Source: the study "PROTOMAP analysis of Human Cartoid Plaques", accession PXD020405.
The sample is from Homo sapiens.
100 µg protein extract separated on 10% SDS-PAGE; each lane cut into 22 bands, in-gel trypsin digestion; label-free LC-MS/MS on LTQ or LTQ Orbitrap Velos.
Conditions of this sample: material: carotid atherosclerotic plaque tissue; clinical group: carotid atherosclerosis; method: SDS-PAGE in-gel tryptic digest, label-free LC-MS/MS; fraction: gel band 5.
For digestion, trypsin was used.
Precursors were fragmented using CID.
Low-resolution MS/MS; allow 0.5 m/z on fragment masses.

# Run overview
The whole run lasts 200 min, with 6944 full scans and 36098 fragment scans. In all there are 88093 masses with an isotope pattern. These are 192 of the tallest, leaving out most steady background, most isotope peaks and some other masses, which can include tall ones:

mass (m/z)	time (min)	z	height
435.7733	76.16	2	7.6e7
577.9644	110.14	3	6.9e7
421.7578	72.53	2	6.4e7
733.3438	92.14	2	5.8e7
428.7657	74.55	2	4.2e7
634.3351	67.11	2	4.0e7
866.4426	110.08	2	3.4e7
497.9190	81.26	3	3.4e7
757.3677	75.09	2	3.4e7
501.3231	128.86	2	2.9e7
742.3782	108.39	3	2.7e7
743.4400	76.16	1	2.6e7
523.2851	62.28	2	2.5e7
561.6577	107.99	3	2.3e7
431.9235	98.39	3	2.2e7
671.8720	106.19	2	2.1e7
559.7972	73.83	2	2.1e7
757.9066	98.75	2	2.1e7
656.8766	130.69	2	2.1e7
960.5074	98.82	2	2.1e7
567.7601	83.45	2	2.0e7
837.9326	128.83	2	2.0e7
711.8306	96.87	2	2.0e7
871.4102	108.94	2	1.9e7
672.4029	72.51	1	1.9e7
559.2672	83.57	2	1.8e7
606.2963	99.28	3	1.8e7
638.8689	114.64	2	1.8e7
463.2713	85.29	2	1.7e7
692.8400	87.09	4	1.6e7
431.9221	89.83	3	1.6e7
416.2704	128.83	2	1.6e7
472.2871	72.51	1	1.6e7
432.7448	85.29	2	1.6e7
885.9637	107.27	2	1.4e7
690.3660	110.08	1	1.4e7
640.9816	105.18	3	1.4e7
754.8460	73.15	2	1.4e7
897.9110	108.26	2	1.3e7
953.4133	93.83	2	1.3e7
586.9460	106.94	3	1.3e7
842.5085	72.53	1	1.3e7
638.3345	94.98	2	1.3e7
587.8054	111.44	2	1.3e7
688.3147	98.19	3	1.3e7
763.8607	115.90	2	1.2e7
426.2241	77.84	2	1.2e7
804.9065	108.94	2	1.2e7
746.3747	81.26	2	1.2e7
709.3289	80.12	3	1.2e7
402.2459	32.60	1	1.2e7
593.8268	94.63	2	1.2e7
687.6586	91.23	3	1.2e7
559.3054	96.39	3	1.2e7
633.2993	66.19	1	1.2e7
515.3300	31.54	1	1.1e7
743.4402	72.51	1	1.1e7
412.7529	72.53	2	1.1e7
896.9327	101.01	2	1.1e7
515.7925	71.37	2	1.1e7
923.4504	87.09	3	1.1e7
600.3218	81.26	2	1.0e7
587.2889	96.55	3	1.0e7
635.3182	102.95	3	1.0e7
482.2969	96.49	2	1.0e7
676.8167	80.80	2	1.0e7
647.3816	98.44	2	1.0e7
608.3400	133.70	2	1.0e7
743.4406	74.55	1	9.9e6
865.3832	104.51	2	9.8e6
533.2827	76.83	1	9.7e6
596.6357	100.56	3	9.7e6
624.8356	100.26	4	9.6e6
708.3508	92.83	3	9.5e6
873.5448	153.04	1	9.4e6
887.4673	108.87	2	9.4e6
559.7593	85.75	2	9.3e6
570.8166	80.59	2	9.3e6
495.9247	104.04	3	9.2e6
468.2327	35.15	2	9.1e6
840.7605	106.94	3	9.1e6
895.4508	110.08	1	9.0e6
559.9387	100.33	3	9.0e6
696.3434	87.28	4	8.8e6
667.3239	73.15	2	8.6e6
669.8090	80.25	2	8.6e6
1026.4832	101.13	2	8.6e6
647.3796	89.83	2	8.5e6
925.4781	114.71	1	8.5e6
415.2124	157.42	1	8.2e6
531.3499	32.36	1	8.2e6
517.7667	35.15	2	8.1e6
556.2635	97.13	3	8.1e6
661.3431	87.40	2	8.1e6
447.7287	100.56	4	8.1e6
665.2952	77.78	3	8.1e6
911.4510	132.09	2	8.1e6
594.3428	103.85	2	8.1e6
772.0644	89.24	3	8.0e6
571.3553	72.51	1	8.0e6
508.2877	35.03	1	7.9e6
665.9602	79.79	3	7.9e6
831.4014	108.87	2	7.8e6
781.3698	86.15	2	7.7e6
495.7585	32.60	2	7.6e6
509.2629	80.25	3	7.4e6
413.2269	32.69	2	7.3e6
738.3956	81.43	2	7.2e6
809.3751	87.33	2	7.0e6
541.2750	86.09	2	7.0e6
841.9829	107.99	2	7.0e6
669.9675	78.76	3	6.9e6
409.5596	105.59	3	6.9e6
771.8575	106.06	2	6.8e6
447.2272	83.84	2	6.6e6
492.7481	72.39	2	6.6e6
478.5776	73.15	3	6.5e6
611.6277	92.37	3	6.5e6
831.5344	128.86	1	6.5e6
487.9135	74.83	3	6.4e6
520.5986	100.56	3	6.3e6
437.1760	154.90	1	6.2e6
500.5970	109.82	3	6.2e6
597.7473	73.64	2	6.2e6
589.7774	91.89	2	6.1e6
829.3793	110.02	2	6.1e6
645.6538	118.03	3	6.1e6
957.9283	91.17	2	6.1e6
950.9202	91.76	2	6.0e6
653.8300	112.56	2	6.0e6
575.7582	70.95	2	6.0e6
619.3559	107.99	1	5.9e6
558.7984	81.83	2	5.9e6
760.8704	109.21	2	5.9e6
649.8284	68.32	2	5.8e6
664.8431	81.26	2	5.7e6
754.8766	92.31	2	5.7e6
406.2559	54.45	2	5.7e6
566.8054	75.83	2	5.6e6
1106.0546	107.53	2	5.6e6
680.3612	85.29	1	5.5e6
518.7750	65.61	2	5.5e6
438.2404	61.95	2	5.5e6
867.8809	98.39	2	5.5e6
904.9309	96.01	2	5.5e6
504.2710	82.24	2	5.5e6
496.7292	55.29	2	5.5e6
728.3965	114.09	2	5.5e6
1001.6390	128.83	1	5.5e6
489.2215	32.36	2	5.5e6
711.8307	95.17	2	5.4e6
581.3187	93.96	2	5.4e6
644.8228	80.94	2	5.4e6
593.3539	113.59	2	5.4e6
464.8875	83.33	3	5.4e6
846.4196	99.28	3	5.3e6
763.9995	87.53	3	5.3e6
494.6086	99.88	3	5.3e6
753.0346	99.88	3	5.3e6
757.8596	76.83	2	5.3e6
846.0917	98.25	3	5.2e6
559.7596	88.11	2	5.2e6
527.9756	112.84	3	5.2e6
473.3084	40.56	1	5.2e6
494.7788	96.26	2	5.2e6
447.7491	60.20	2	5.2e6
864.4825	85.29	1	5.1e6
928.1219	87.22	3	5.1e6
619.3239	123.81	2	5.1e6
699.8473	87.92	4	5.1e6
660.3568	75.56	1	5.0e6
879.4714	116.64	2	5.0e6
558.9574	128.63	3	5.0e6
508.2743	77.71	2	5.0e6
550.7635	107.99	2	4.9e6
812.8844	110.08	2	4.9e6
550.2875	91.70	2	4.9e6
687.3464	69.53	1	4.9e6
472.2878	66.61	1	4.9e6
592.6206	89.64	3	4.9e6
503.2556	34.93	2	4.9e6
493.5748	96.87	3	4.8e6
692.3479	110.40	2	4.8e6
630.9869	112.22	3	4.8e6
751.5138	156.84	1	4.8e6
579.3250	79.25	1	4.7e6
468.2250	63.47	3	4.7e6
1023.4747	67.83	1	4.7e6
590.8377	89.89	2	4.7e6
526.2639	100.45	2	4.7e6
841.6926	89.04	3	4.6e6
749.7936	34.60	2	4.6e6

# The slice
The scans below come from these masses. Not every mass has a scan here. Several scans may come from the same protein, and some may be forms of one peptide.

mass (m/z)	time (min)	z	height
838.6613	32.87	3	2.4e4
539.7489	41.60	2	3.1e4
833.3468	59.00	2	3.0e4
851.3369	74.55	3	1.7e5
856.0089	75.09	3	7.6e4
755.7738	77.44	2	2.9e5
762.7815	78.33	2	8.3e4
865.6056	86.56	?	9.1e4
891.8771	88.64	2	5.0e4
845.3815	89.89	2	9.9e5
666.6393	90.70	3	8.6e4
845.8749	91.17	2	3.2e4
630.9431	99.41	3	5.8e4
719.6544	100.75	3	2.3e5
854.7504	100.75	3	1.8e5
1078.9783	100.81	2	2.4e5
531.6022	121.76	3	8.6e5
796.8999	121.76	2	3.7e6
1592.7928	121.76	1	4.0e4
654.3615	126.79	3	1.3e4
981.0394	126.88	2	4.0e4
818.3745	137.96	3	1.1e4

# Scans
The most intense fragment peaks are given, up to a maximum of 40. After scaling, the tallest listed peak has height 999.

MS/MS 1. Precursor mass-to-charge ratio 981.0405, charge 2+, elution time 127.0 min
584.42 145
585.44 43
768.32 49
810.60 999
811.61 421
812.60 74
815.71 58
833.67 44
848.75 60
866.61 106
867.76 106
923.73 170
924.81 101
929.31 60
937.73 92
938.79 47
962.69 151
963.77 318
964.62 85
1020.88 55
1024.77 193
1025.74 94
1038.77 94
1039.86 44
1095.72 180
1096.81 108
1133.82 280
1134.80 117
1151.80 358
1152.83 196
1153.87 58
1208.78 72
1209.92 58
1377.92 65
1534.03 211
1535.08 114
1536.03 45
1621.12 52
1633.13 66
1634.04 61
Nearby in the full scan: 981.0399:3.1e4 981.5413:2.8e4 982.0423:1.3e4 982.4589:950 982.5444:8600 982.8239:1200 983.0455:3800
Sequence: VQLSPDLLATLPEPASPGR
Reliability: 99%
Marked peaks: y6 (584.42), y6+i (585.44), y8 (810.60), y8+i (811.61), b8-18 (848.75), b8 (866.61), y9 (923.73), y9+i (924.81), b9 (937.73), b9+i (938.79), b10-18 (1020.88), y10 (1024.77), y10+i (1025.74), b10 (1038.77), b10+i (1039.86), y11 (1095.72), y11+i (1096.81), b11-18 (1133.82), b11 (1151.80), b11+i (1152.83), y12 (1208.78), y12+i (1209.92), b13 (1377.92), y15 (1534.03), y15+i (1535.08), y16 (1621.12), b16 (1633.13), b16+i (1634.04)

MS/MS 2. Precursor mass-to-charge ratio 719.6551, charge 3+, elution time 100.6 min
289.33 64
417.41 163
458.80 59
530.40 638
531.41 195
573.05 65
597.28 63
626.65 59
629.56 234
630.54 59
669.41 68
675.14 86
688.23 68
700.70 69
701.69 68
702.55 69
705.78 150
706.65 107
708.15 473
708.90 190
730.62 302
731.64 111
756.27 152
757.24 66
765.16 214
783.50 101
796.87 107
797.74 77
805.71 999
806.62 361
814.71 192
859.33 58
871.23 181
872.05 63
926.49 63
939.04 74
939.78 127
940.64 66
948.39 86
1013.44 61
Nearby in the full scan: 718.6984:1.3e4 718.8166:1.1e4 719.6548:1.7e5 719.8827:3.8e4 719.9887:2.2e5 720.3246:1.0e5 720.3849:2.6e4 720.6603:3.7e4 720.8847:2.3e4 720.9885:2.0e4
Sequence: VYC(cam)DMNTENGGWTVIQNR
Reliability: 99%
Marked peaks: y2 (289.33), y3 (417.41), y4 (530.40), y4+i (531.41), y10^2 (573.05), y5 (629.56), y5+i (630.54), b5 (669.41), y12^2 (688.23), y6 (730.62), y6+i (731.64), b13^2 (765.16), b6 (783.50), b14-18^2 (805.71), b14^2 (814.71), b15^2 (871.23), y16-18^2 (939.04), y16^2 (948.39), b8 (1013.44)

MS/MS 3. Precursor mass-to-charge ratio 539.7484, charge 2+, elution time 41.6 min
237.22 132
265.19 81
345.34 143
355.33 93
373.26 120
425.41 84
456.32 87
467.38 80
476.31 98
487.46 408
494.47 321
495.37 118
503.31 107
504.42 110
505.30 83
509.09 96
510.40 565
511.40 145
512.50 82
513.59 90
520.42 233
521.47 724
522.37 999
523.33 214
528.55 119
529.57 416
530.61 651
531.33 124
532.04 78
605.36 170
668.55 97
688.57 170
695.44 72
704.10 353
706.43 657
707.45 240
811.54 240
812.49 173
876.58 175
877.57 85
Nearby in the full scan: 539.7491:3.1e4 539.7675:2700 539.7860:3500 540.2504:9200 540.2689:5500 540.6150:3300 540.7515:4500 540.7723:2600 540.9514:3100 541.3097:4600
Sequence: N(deam)SGLTEEEAK
Reliability: 70%
Alternative assignments: another sequence or form - 30%
Marked peaks: a4 (345.34), b4-18 (355.33), b4 (373.26), b5-18 (456.32), y4 (476.31), precursor-18^2 (530.61), y5 (605.36), y6 (706.43), y6+i (707.45), y8 (876.58), y8+i (877.57)

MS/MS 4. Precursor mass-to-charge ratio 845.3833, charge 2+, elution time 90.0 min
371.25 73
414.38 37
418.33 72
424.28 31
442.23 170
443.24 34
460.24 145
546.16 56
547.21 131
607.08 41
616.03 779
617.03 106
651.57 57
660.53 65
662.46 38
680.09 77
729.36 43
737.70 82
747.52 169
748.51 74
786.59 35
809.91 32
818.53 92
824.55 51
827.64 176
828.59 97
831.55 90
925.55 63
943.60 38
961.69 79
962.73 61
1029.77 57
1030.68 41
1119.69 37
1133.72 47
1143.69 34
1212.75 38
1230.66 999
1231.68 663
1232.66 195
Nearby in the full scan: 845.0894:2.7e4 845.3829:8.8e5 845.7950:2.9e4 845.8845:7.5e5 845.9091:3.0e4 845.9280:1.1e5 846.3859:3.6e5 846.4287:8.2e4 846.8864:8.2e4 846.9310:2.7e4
Sequence: ESDGAPGDLTSLENER
Reliability: 99%
Marked peaks: b4-18 (371.25), y3 (418.33), b5-18 (442.23), b5-18+i (443.24), b5 (460.24), y4 (547.21), y11^2 (616.03), y12^2 (651.57), y5 (660.53), y13^2 (680.09), y14^2 (737.70), y6 (747.52), y6+i (748.51), b9-18 (824.55), y7-17 (831.55), b10-18 (925.55), y8 (961.69), y8+i (962.73), y10 (1133.72), b12 (1143.69), y11-18 (1212.75), y11 (1230.66), y11+i (1231.68)

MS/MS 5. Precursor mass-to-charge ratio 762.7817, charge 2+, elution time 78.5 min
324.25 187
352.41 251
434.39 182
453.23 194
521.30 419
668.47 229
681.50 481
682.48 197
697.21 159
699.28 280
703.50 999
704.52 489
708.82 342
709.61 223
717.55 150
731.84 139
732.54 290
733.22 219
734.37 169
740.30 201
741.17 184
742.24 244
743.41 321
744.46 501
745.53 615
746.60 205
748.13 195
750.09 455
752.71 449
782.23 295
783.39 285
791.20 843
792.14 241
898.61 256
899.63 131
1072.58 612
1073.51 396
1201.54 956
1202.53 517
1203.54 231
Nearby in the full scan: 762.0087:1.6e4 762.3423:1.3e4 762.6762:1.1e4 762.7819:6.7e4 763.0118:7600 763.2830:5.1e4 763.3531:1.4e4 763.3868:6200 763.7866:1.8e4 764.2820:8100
Sequence: YC(cam)EC(pam)DDFSC(cam)VR
Reliability: 90%
Marked peaks: b2 (324.25), y3 (434.39), b3 (453.23), y4 (521.30), y5 (668.47), y10^2 (681.50), b5 (742.24), y6 (783.39), y7 (898.61), y7+i (899.63), y8 (1072.58), y8+i (1073.51), y9 (1201.54), y9+i (1202.53)

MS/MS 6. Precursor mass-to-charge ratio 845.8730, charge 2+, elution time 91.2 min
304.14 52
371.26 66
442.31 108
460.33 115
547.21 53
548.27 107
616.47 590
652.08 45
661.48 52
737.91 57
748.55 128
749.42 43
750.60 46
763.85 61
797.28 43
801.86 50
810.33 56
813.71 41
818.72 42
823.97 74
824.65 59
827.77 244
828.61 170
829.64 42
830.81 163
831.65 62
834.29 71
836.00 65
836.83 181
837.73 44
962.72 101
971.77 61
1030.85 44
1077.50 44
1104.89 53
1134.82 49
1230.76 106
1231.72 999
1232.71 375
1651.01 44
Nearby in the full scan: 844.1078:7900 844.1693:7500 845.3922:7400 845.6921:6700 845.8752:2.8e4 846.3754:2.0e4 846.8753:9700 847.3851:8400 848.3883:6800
Against scan 4, the neutral mass is about 0.98 Da heavier. Shared peaks include that scan's b5, y11^2 and y14^2.
Sequence: ESDGAPGDLTSLEN(deam)ER
Reliability: 95%
Marked peaks: b4-18 (371.26), b5-18 (442.31), b5 (460.33), y4 (548.27), y11^2 (616.47), y12^2 (652.08), y5 (661.48), y14^2 (737.91), y6 (748.55), y6+i (749.42), b9-18 (824.65), precursor-18^2 (836.83), y8 (962.72), y9 (1077.50), y10 (1134.82), y11 (1231.72), y11+i (1232.71)

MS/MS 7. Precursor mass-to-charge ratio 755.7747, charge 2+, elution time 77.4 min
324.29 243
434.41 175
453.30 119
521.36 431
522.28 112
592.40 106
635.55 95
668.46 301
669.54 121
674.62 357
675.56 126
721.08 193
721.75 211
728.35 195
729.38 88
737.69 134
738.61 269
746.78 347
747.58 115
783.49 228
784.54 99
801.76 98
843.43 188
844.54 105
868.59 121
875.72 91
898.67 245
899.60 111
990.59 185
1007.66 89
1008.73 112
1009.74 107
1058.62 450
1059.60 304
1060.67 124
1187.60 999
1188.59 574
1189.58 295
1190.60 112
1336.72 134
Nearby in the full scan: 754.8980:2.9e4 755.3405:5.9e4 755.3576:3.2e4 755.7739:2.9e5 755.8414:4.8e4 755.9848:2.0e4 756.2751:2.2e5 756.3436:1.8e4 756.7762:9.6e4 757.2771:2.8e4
Relative to scan 5, this peptide measures about 14.01 Da lighter. The peaks in common include scan 5's b2, b3, y3, y4, y5, y6 and y7. Shifted by that mass, divided by the ion's charge: scan 5's b5 to 728.35, y8 to 1058.62, y9 to 1187.60, y10^2 to 674.62.
Sequence: YC(cam)EC(cam)DDFSC(cam)VR
Reliability: 99%
Marked peaks: b2 (324.29), y3 (434.41), b3 (453.30), y4 (521.36), y4+i (522.28), y5 (668.46), y5+i (669.54), y10^2 (674.62), b5 (728.35), b5+i (729.38), precursor-18^2 (746.78), y6 (783.49), y6+i (784.54), b6 (843.43), b6+i (844.54), y7 (898.67), y7+i (899.60), b7 (990.59), y8 (1058.62), y8+i (1059.60), y9 (1187.60), y9+i (1188.59), b10 (1336.72)

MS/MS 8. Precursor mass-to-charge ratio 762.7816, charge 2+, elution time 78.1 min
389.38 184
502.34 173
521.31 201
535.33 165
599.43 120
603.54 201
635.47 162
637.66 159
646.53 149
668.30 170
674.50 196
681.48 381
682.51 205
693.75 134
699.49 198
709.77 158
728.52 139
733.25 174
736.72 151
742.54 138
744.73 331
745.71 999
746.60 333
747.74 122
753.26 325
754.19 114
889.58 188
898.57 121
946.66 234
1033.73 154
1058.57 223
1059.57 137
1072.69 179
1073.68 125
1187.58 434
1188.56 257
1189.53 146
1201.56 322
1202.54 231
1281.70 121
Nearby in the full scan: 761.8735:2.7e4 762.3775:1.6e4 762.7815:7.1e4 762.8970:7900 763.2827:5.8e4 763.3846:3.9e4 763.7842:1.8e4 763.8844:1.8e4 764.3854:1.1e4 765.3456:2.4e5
The same precursor as scan 5 and at about the same time. A modification may sit on another residue here, which would move the fragments between the two sites. The peaks in common include that scan's y4, y5, y7 and y10^2.
Sequence: YC(pam)EC(cam)DDFSC(cam)VR
Reliability: 90%
Marked peaks: y4 (521.31), y5 (668.30), y10^2 (681.48), y7 (898.57), y8 (1058.57), y8+i (1059.57), y9 (1187.58), y9+i (1188.56)

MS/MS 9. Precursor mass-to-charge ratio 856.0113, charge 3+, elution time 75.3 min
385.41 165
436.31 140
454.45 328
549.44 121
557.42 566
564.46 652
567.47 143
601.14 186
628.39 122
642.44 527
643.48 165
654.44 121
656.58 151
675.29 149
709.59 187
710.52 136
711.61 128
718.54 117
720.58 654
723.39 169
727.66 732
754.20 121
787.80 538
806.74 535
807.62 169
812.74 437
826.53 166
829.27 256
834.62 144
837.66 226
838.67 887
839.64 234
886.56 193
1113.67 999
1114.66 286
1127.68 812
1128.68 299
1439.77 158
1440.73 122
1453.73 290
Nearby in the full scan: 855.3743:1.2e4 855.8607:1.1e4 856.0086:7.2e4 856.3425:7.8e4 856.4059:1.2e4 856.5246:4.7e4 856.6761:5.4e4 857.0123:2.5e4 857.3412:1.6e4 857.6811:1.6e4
Sequence: not identified

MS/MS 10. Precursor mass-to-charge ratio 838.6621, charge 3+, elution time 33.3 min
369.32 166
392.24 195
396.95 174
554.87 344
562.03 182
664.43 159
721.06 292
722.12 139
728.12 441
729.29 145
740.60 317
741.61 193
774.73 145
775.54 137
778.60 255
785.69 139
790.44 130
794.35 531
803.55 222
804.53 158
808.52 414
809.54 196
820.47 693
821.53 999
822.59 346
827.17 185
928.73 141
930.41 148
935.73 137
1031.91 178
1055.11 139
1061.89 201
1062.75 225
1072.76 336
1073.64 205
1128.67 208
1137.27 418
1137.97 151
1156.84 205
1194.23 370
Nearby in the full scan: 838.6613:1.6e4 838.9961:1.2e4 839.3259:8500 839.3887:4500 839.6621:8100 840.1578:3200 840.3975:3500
Sequence: not identified

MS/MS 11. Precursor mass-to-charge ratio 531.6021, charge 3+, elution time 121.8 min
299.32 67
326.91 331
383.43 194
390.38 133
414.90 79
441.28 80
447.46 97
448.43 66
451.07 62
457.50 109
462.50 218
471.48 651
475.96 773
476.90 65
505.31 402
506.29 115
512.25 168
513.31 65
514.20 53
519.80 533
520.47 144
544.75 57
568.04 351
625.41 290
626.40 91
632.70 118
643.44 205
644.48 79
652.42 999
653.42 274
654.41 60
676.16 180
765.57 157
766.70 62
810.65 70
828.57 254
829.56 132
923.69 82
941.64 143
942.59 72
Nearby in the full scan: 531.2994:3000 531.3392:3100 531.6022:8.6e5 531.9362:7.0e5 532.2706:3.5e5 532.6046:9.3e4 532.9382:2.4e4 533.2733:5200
Sequence: ELSEALGQIFDSQR
Reliability: 99%
Marked peaks: y5^2 (326.91), y6^2 (383.43), y3 (390.38), b8^2 (414.90), b4-18 (441.28), y7^2 (447.46), b9-18^2 (462.50), b9^2 (471.48), y8^2 (475.96), y4 (505.31), y4+i (506.29), y10^2 (568.04), b6-18 (625.41), b6-18+i (626.40), y11^2 (632.70), b6 (643.44), b6+i (644.48), y5 (652.42), y5+i (653.42), y12^2 (676.16), y6 (765.57), y6+i (766.70), b8 (828.57), b8+i (829.56), b9 (941.64), b9+i (942.59)

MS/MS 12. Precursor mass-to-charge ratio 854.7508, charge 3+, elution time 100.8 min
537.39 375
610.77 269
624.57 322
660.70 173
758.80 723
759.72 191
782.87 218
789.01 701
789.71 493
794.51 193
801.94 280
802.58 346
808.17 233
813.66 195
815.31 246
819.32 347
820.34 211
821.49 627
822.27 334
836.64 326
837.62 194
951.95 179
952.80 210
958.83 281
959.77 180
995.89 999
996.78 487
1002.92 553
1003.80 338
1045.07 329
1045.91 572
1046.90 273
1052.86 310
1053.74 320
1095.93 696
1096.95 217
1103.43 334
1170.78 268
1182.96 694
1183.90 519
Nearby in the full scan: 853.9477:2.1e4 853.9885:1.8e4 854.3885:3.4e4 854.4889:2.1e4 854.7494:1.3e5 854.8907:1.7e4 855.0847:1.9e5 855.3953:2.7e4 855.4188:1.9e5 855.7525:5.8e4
Sequence: TPC(pam)TVSC(cam)NIPVVSGKEC(cam)EEIIR
Reliability: 85%
Alternative assignments: another sequence or form - 15%
Marked peaks: y10^2 (610.77), y11^2 (660.70), y13^2 (758.80), y20^3 (789.01), b15^2 (808.17), y14^2 or y21-18^3 (815.31), y6 (819.32), y16^2 (951.95), b17^2 (952.80), y17^2 (995.89), y18^2 (1045.07), y19^2 (1095.93), y20^2 (1182.96)

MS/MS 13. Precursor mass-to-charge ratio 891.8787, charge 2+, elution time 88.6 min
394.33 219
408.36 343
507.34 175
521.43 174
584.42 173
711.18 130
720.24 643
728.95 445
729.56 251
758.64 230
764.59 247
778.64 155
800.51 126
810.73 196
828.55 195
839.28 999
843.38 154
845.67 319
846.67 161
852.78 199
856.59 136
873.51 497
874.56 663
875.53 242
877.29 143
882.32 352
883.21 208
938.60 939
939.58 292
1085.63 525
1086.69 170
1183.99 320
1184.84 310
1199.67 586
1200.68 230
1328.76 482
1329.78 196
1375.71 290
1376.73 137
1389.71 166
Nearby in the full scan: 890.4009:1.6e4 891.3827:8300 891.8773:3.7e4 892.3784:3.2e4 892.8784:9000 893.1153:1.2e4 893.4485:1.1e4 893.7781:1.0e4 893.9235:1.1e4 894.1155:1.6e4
Sequence: YYQENFC(cam)EQIC(pam)SK
Reliability: 75%
Alternative assignments: another sequence or form - 25%
Marked peaks: y3 (408.36), y4 (521.43), b4 (584.42), y11^2 (728.95), y6 (778.64), y12^2 (810.73), b6-17 (828.55), y7 (938.60), y7+i (939.58), y8 (1085.63), y8+i (1086.69), y9 (1199.67), y9+i (1200.68), y10 (1328.76), y10+i (1329.78), b10 (1375.71), b10+i (1376.73)

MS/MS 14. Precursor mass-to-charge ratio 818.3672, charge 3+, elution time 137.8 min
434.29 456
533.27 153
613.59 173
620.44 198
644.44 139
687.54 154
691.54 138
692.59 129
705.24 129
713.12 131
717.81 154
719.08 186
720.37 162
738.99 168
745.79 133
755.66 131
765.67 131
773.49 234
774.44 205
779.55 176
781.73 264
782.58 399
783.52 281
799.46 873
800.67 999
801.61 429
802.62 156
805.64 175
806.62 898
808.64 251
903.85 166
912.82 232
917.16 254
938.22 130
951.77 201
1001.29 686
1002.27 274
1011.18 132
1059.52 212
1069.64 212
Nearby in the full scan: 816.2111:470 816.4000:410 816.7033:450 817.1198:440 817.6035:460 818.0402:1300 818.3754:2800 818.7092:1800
Sequence: GQWGTVC(cam)DN(deam)LWDLTDASVVC(cam)R
Reliability: 75%
Alternative assignments: GQ(deam)WGTVC(cam)DNLWDLTDASVVC(cam)R - 5%; another sequence or form - 20%
Too few site-determining ions to place the modification firmly.
Marked peaks (top candidate): y3 (434.29), y4 (533.27), y5 (620.44), y6 (691.54), y7 (806.62)

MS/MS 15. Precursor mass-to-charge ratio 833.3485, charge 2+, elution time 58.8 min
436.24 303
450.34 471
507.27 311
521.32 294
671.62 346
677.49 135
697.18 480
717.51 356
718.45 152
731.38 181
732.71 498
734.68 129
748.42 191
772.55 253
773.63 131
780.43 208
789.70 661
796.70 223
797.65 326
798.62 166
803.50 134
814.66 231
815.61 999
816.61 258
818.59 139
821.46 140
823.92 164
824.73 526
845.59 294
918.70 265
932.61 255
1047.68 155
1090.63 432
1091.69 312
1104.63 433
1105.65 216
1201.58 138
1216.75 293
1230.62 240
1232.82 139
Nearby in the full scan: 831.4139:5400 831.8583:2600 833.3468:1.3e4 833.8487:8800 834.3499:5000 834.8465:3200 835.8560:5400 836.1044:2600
Sequence: SDAC(cam)QGDSGGPLAC(pam)EK
Reliability: 70%
Alternative assignments: another sequence or form - 30%
Marked peaks: y3 (450.34), y4 (521.32), y13^2 (697.18), y6 (731.38), y14^2 (732.71), b8 (821.46), precursor-18^2 (824.73), y8 (845.59), y9 (932.61), y10 (1047.68), y11 (1104.63), y11+i (1105.65), b13 (1216.75), y12 (1232.82)

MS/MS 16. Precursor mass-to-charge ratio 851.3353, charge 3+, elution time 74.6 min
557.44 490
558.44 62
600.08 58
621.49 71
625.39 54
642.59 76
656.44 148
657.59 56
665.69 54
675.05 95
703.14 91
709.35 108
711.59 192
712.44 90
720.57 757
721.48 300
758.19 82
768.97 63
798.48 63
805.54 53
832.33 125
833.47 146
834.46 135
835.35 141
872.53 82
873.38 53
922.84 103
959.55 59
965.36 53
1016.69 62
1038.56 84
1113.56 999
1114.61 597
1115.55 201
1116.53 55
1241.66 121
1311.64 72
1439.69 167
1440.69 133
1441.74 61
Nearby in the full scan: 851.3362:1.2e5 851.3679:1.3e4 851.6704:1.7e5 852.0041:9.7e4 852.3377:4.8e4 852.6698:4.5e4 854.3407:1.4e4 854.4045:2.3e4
Sequence: GKC(cam)EC(cam)GSC(cam)VC(cam)IQPGSYGDTC(cam)EK
Reliability: 90%
Marked peaks: y10^2 (557.44), b10^2 (600.08), y11^2 (621.49), b11^2 (656.44), y6 (709.35), b12-18^2 (711.59), b12^2 (720.57), y13^2 (758.19), b13^2 (768.97), y14-18^2 (798.48), y7 (872.53), y7+i (873.38), b16^2 or y16-17^2 (922.84), y9 (1016.69), b9 (1038.56), y10 (1113.56), y10+i (1114.61), y11 (1241.66), b11 (1311.64), b12 (1439.69), b12+i (1440.69)

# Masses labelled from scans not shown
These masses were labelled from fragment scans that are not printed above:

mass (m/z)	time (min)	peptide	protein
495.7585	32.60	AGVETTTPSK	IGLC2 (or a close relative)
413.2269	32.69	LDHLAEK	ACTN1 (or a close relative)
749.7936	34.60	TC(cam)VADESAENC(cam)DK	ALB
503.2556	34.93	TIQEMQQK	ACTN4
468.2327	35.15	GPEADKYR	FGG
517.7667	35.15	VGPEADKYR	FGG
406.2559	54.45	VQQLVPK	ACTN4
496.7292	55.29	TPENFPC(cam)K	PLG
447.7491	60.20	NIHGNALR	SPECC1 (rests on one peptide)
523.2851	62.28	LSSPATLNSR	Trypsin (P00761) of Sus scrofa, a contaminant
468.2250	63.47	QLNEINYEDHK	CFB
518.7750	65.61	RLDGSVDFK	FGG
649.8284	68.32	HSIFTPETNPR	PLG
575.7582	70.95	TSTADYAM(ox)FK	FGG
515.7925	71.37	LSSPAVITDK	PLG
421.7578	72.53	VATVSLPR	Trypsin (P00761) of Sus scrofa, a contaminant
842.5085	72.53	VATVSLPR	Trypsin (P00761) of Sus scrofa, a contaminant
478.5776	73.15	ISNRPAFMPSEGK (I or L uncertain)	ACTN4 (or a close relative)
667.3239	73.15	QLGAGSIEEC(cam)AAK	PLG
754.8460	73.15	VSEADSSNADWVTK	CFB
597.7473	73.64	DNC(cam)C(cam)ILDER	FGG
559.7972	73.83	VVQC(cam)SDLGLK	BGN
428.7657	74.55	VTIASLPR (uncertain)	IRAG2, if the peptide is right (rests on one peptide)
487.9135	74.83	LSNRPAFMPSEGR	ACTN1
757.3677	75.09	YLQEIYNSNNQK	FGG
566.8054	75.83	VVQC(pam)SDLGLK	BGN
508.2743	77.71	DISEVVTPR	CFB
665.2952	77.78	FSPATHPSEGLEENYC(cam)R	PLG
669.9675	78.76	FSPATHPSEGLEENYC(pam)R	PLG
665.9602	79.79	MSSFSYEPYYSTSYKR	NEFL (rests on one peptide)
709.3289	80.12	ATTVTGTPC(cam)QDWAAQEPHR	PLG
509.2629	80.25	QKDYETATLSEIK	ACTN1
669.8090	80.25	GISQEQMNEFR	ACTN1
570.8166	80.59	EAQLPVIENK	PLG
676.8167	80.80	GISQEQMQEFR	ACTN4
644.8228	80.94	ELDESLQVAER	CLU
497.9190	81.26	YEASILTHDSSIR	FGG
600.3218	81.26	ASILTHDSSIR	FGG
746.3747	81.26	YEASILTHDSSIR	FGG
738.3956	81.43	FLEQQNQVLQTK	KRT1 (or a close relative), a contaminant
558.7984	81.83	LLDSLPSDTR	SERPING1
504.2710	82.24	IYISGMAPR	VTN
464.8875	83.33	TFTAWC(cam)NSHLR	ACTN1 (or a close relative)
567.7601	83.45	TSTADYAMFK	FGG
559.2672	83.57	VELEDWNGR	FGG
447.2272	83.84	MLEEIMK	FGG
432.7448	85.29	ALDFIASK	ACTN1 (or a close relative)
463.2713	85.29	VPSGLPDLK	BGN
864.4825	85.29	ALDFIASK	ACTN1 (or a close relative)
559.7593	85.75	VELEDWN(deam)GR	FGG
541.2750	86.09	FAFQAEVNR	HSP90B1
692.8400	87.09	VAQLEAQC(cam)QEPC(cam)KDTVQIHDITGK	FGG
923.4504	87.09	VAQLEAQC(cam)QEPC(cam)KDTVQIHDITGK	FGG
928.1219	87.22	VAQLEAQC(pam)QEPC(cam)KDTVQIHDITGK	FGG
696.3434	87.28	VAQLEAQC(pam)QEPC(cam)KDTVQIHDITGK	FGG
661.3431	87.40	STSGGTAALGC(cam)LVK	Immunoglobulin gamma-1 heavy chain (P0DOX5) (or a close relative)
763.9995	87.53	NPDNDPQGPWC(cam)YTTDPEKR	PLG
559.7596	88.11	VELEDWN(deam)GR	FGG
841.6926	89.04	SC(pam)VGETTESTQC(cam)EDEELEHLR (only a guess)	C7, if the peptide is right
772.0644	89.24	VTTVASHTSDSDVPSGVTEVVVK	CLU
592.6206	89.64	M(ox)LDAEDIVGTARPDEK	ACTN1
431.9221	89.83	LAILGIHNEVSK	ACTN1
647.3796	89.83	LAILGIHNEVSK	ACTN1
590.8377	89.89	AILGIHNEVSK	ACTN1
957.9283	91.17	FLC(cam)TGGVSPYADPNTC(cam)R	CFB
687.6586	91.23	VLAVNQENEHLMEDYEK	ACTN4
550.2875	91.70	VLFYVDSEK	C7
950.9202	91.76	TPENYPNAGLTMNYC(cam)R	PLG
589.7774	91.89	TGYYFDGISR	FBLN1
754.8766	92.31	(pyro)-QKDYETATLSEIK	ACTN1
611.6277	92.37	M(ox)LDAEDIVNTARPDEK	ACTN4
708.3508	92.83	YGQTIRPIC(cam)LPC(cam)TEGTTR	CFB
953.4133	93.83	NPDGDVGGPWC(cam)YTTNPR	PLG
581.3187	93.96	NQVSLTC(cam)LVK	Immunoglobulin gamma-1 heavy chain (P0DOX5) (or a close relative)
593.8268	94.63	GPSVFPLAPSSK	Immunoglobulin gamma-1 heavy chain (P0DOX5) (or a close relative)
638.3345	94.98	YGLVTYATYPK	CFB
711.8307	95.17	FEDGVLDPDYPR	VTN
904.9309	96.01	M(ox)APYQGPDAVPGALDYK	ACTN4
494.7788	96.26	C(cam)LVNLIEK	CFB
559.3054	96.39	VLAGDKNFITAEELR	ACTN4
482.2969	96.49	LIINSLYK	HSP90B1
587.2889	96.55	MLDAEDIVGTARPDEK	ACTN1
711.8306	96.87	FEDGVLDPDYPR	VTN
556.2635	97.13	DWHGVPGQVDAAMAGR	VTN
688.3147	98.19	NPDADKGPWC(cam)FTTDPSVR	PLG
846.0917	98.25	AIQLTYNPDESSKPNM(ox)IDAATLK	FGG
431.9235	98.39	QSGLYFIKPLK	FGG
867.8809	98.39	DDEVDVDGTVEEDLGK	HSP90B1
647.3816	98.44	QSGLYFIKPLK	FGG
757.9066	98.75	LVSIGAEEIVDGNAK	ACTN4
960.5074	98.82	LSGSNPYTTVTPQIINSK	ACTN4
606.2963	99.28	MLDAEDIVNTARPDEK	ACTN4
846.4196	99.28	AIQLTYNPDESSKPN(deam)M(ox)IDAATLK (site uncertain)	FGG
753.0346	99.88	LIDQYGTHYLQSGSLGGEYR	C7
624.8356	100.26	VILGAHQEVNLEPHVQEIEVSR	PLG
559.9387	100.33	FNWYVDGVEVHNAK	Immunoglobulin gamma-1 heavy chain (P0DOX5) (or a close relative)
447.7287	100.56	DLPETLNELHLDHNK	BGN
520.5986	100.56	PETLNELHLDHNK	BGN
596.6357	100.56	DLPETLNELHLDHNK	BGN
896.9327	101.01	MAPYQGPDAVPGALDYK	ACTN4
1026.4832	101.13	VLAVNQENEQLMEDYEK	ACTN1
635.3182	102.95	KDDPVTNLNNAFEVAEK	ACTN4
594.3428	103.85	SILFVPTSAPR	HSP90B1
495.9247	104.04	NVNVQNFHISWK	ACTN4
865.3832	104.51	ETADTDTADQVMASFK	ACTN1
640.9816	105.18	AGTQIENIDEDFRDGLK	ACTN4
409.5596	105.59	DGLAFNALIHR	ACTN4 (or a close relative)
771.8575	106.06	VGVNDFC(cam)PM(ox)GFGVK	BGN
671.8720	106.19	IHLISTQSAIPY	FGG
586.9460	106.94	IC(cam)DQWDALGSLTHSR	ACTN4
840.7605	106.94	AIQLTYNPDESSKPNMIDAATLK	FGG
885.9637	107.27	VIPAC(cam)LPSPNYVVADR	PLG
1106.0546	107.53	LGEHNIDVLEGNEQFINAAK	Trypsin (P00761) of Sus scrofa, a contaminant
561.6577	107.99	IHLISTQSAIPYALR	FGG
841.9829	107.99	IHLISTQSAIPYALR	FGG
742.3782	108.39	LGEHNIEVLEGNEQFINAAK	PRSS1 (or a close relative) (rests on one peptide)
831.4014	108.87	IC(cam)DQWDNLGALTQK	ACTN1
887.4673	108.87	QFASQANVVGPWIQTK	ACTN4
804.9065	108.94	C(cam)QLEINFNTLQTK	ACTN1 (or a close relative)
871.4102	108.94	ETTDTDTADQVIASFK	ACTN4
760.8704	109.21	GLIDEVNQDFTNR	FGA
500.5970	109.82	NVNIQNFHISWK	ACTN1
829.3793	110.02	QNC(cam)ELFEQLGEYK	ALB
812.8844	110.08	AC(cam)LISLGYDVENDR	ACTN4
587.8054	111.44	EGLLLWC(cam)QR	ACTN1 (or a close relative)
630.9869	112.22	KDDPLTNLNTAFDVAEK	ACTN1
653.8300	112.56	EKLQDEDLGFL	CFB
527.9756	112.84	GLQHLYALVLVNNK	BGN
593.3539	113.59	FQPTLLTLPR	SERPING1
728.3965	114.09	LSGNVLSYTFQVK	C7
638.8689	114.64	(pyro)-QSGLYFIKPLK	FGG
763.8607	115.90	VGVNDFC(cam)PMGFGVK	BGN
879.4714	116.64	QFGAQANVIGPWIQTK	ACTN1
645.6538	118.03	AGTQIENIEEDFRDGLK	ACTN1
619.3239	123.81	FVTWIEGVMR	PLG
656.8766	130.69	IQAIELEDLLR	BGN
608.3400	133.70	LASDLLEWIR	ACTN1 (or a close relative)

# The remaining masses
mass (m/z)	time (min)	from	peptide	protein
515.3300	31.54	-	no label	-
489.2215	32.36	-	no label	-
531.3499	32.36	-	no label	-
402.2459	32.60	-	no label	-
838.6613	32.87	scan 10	no label	-
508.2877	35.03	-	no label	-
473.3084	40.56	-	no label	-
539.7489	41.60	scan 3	N(deam)SGLTEEEAK (uncertain)	C6, if the peptide is right
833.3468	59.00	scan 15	SDAC(cam)QGDSGGPLAC(pam)EK (uncertain)	HGFAC, if the peptide is right
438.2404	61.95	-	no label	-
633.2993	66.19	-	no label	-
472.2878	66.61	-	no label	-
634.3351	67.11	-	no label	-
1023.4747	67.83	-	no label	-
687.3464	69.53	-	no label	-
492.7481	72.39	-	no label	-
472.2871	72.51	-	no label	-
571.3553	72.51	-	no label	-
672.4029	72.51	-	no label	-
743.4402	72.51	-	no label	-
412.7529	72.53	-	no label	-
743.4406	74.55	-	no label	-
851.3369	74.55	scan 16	GKC(cam)EC(cam)GSC(cam)VC(cam)IQPGSYGDTC(cam)EK	ITGB3
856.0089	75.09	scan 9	no label	-
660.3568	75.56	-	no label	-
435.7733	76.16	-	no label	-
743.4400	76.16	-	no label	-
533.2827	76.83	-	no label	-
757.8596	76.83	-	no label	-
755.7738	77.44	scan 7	YC(cam)EC(cam)DDFSC(cam)VR	ITGB3
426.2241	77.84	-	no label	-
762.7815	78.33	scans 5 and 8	YC(cam)EC(pam)DDFSC(cam)VR	ITGB3
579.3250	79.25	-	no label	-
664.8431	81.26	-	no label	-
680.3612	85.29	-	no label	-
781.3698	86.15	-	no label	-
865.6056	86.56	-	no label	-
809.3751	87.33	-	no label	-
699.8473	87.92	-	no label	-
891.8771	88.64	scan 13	YYQENFC(cam)EQIC(pam)SK (uncertain)	C6, if the peptide is right
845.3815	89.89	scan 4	ESDGAPGDLTSLENER	SORBS1
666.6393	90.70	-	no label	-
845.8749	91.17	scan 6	ESDGAPGDLTSLEN(deam)ER	SORBS1
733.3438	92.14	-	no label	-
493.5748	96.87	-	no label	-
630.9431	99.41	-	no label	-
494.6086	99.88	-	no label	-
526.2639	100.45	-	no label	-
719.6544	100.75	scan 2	VYC(cam)DMNTENGGWTVIQNR	FGB
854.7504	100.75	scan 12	TPC(pam)TVSC(cam)NIPVVSGKEC(cam)EEIIR	FGB
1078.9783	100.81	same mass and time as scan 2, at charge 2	VYC(cam)DMNTENGGWTVIQNR	FGB
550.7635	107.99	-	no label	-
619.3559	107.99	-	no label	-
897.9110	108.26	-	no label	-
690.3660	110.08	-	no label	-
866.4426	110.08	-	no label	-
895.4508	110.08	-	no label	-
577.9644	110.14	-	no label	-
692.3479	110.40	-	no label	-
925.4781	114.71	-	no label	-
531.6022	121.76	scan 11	ELSEALGQIFDSQR	LGALS3BP
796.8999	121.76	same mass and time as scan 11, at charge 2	ELSEALGQIFDSQR	LGALS3BP
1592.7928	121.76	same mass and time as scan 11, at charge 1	ELSEALGQIFDSQR	LGALS3BP
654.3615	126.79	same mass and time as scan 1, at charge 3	VQLSPDLLATLPEPASPGR	HGFAC
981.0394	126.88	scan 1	VQLSPDLLATLPEPASPGR	HGFAC
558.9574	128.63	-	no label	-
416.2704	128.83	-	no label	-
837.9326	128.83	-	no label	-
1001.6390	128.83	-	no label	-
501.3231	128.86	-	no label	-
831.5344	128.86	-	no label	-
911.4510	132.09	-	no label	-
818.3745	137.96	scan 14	GQWGTVC(cam)DN(deam)LWDLTDASVVC(cam)R (uncertain)	LGALS3BP, if the peptide is right
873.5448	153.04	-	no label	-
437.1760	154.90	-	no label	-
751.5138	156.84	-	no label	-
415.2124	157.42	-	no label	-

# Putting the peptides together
- Scans 2 and 12: 2 peptides of Fibrinogen beta chain (FGB, P02675). These scans cover residues 225-246 and 268-285 of its 491 residues.
- Scans 5, 7, 8 and 16: 2 peptides of Integrin beta-3 (ITGB3, P05106). These scans cover residues 546-556 and 605-626 of its 788 residues.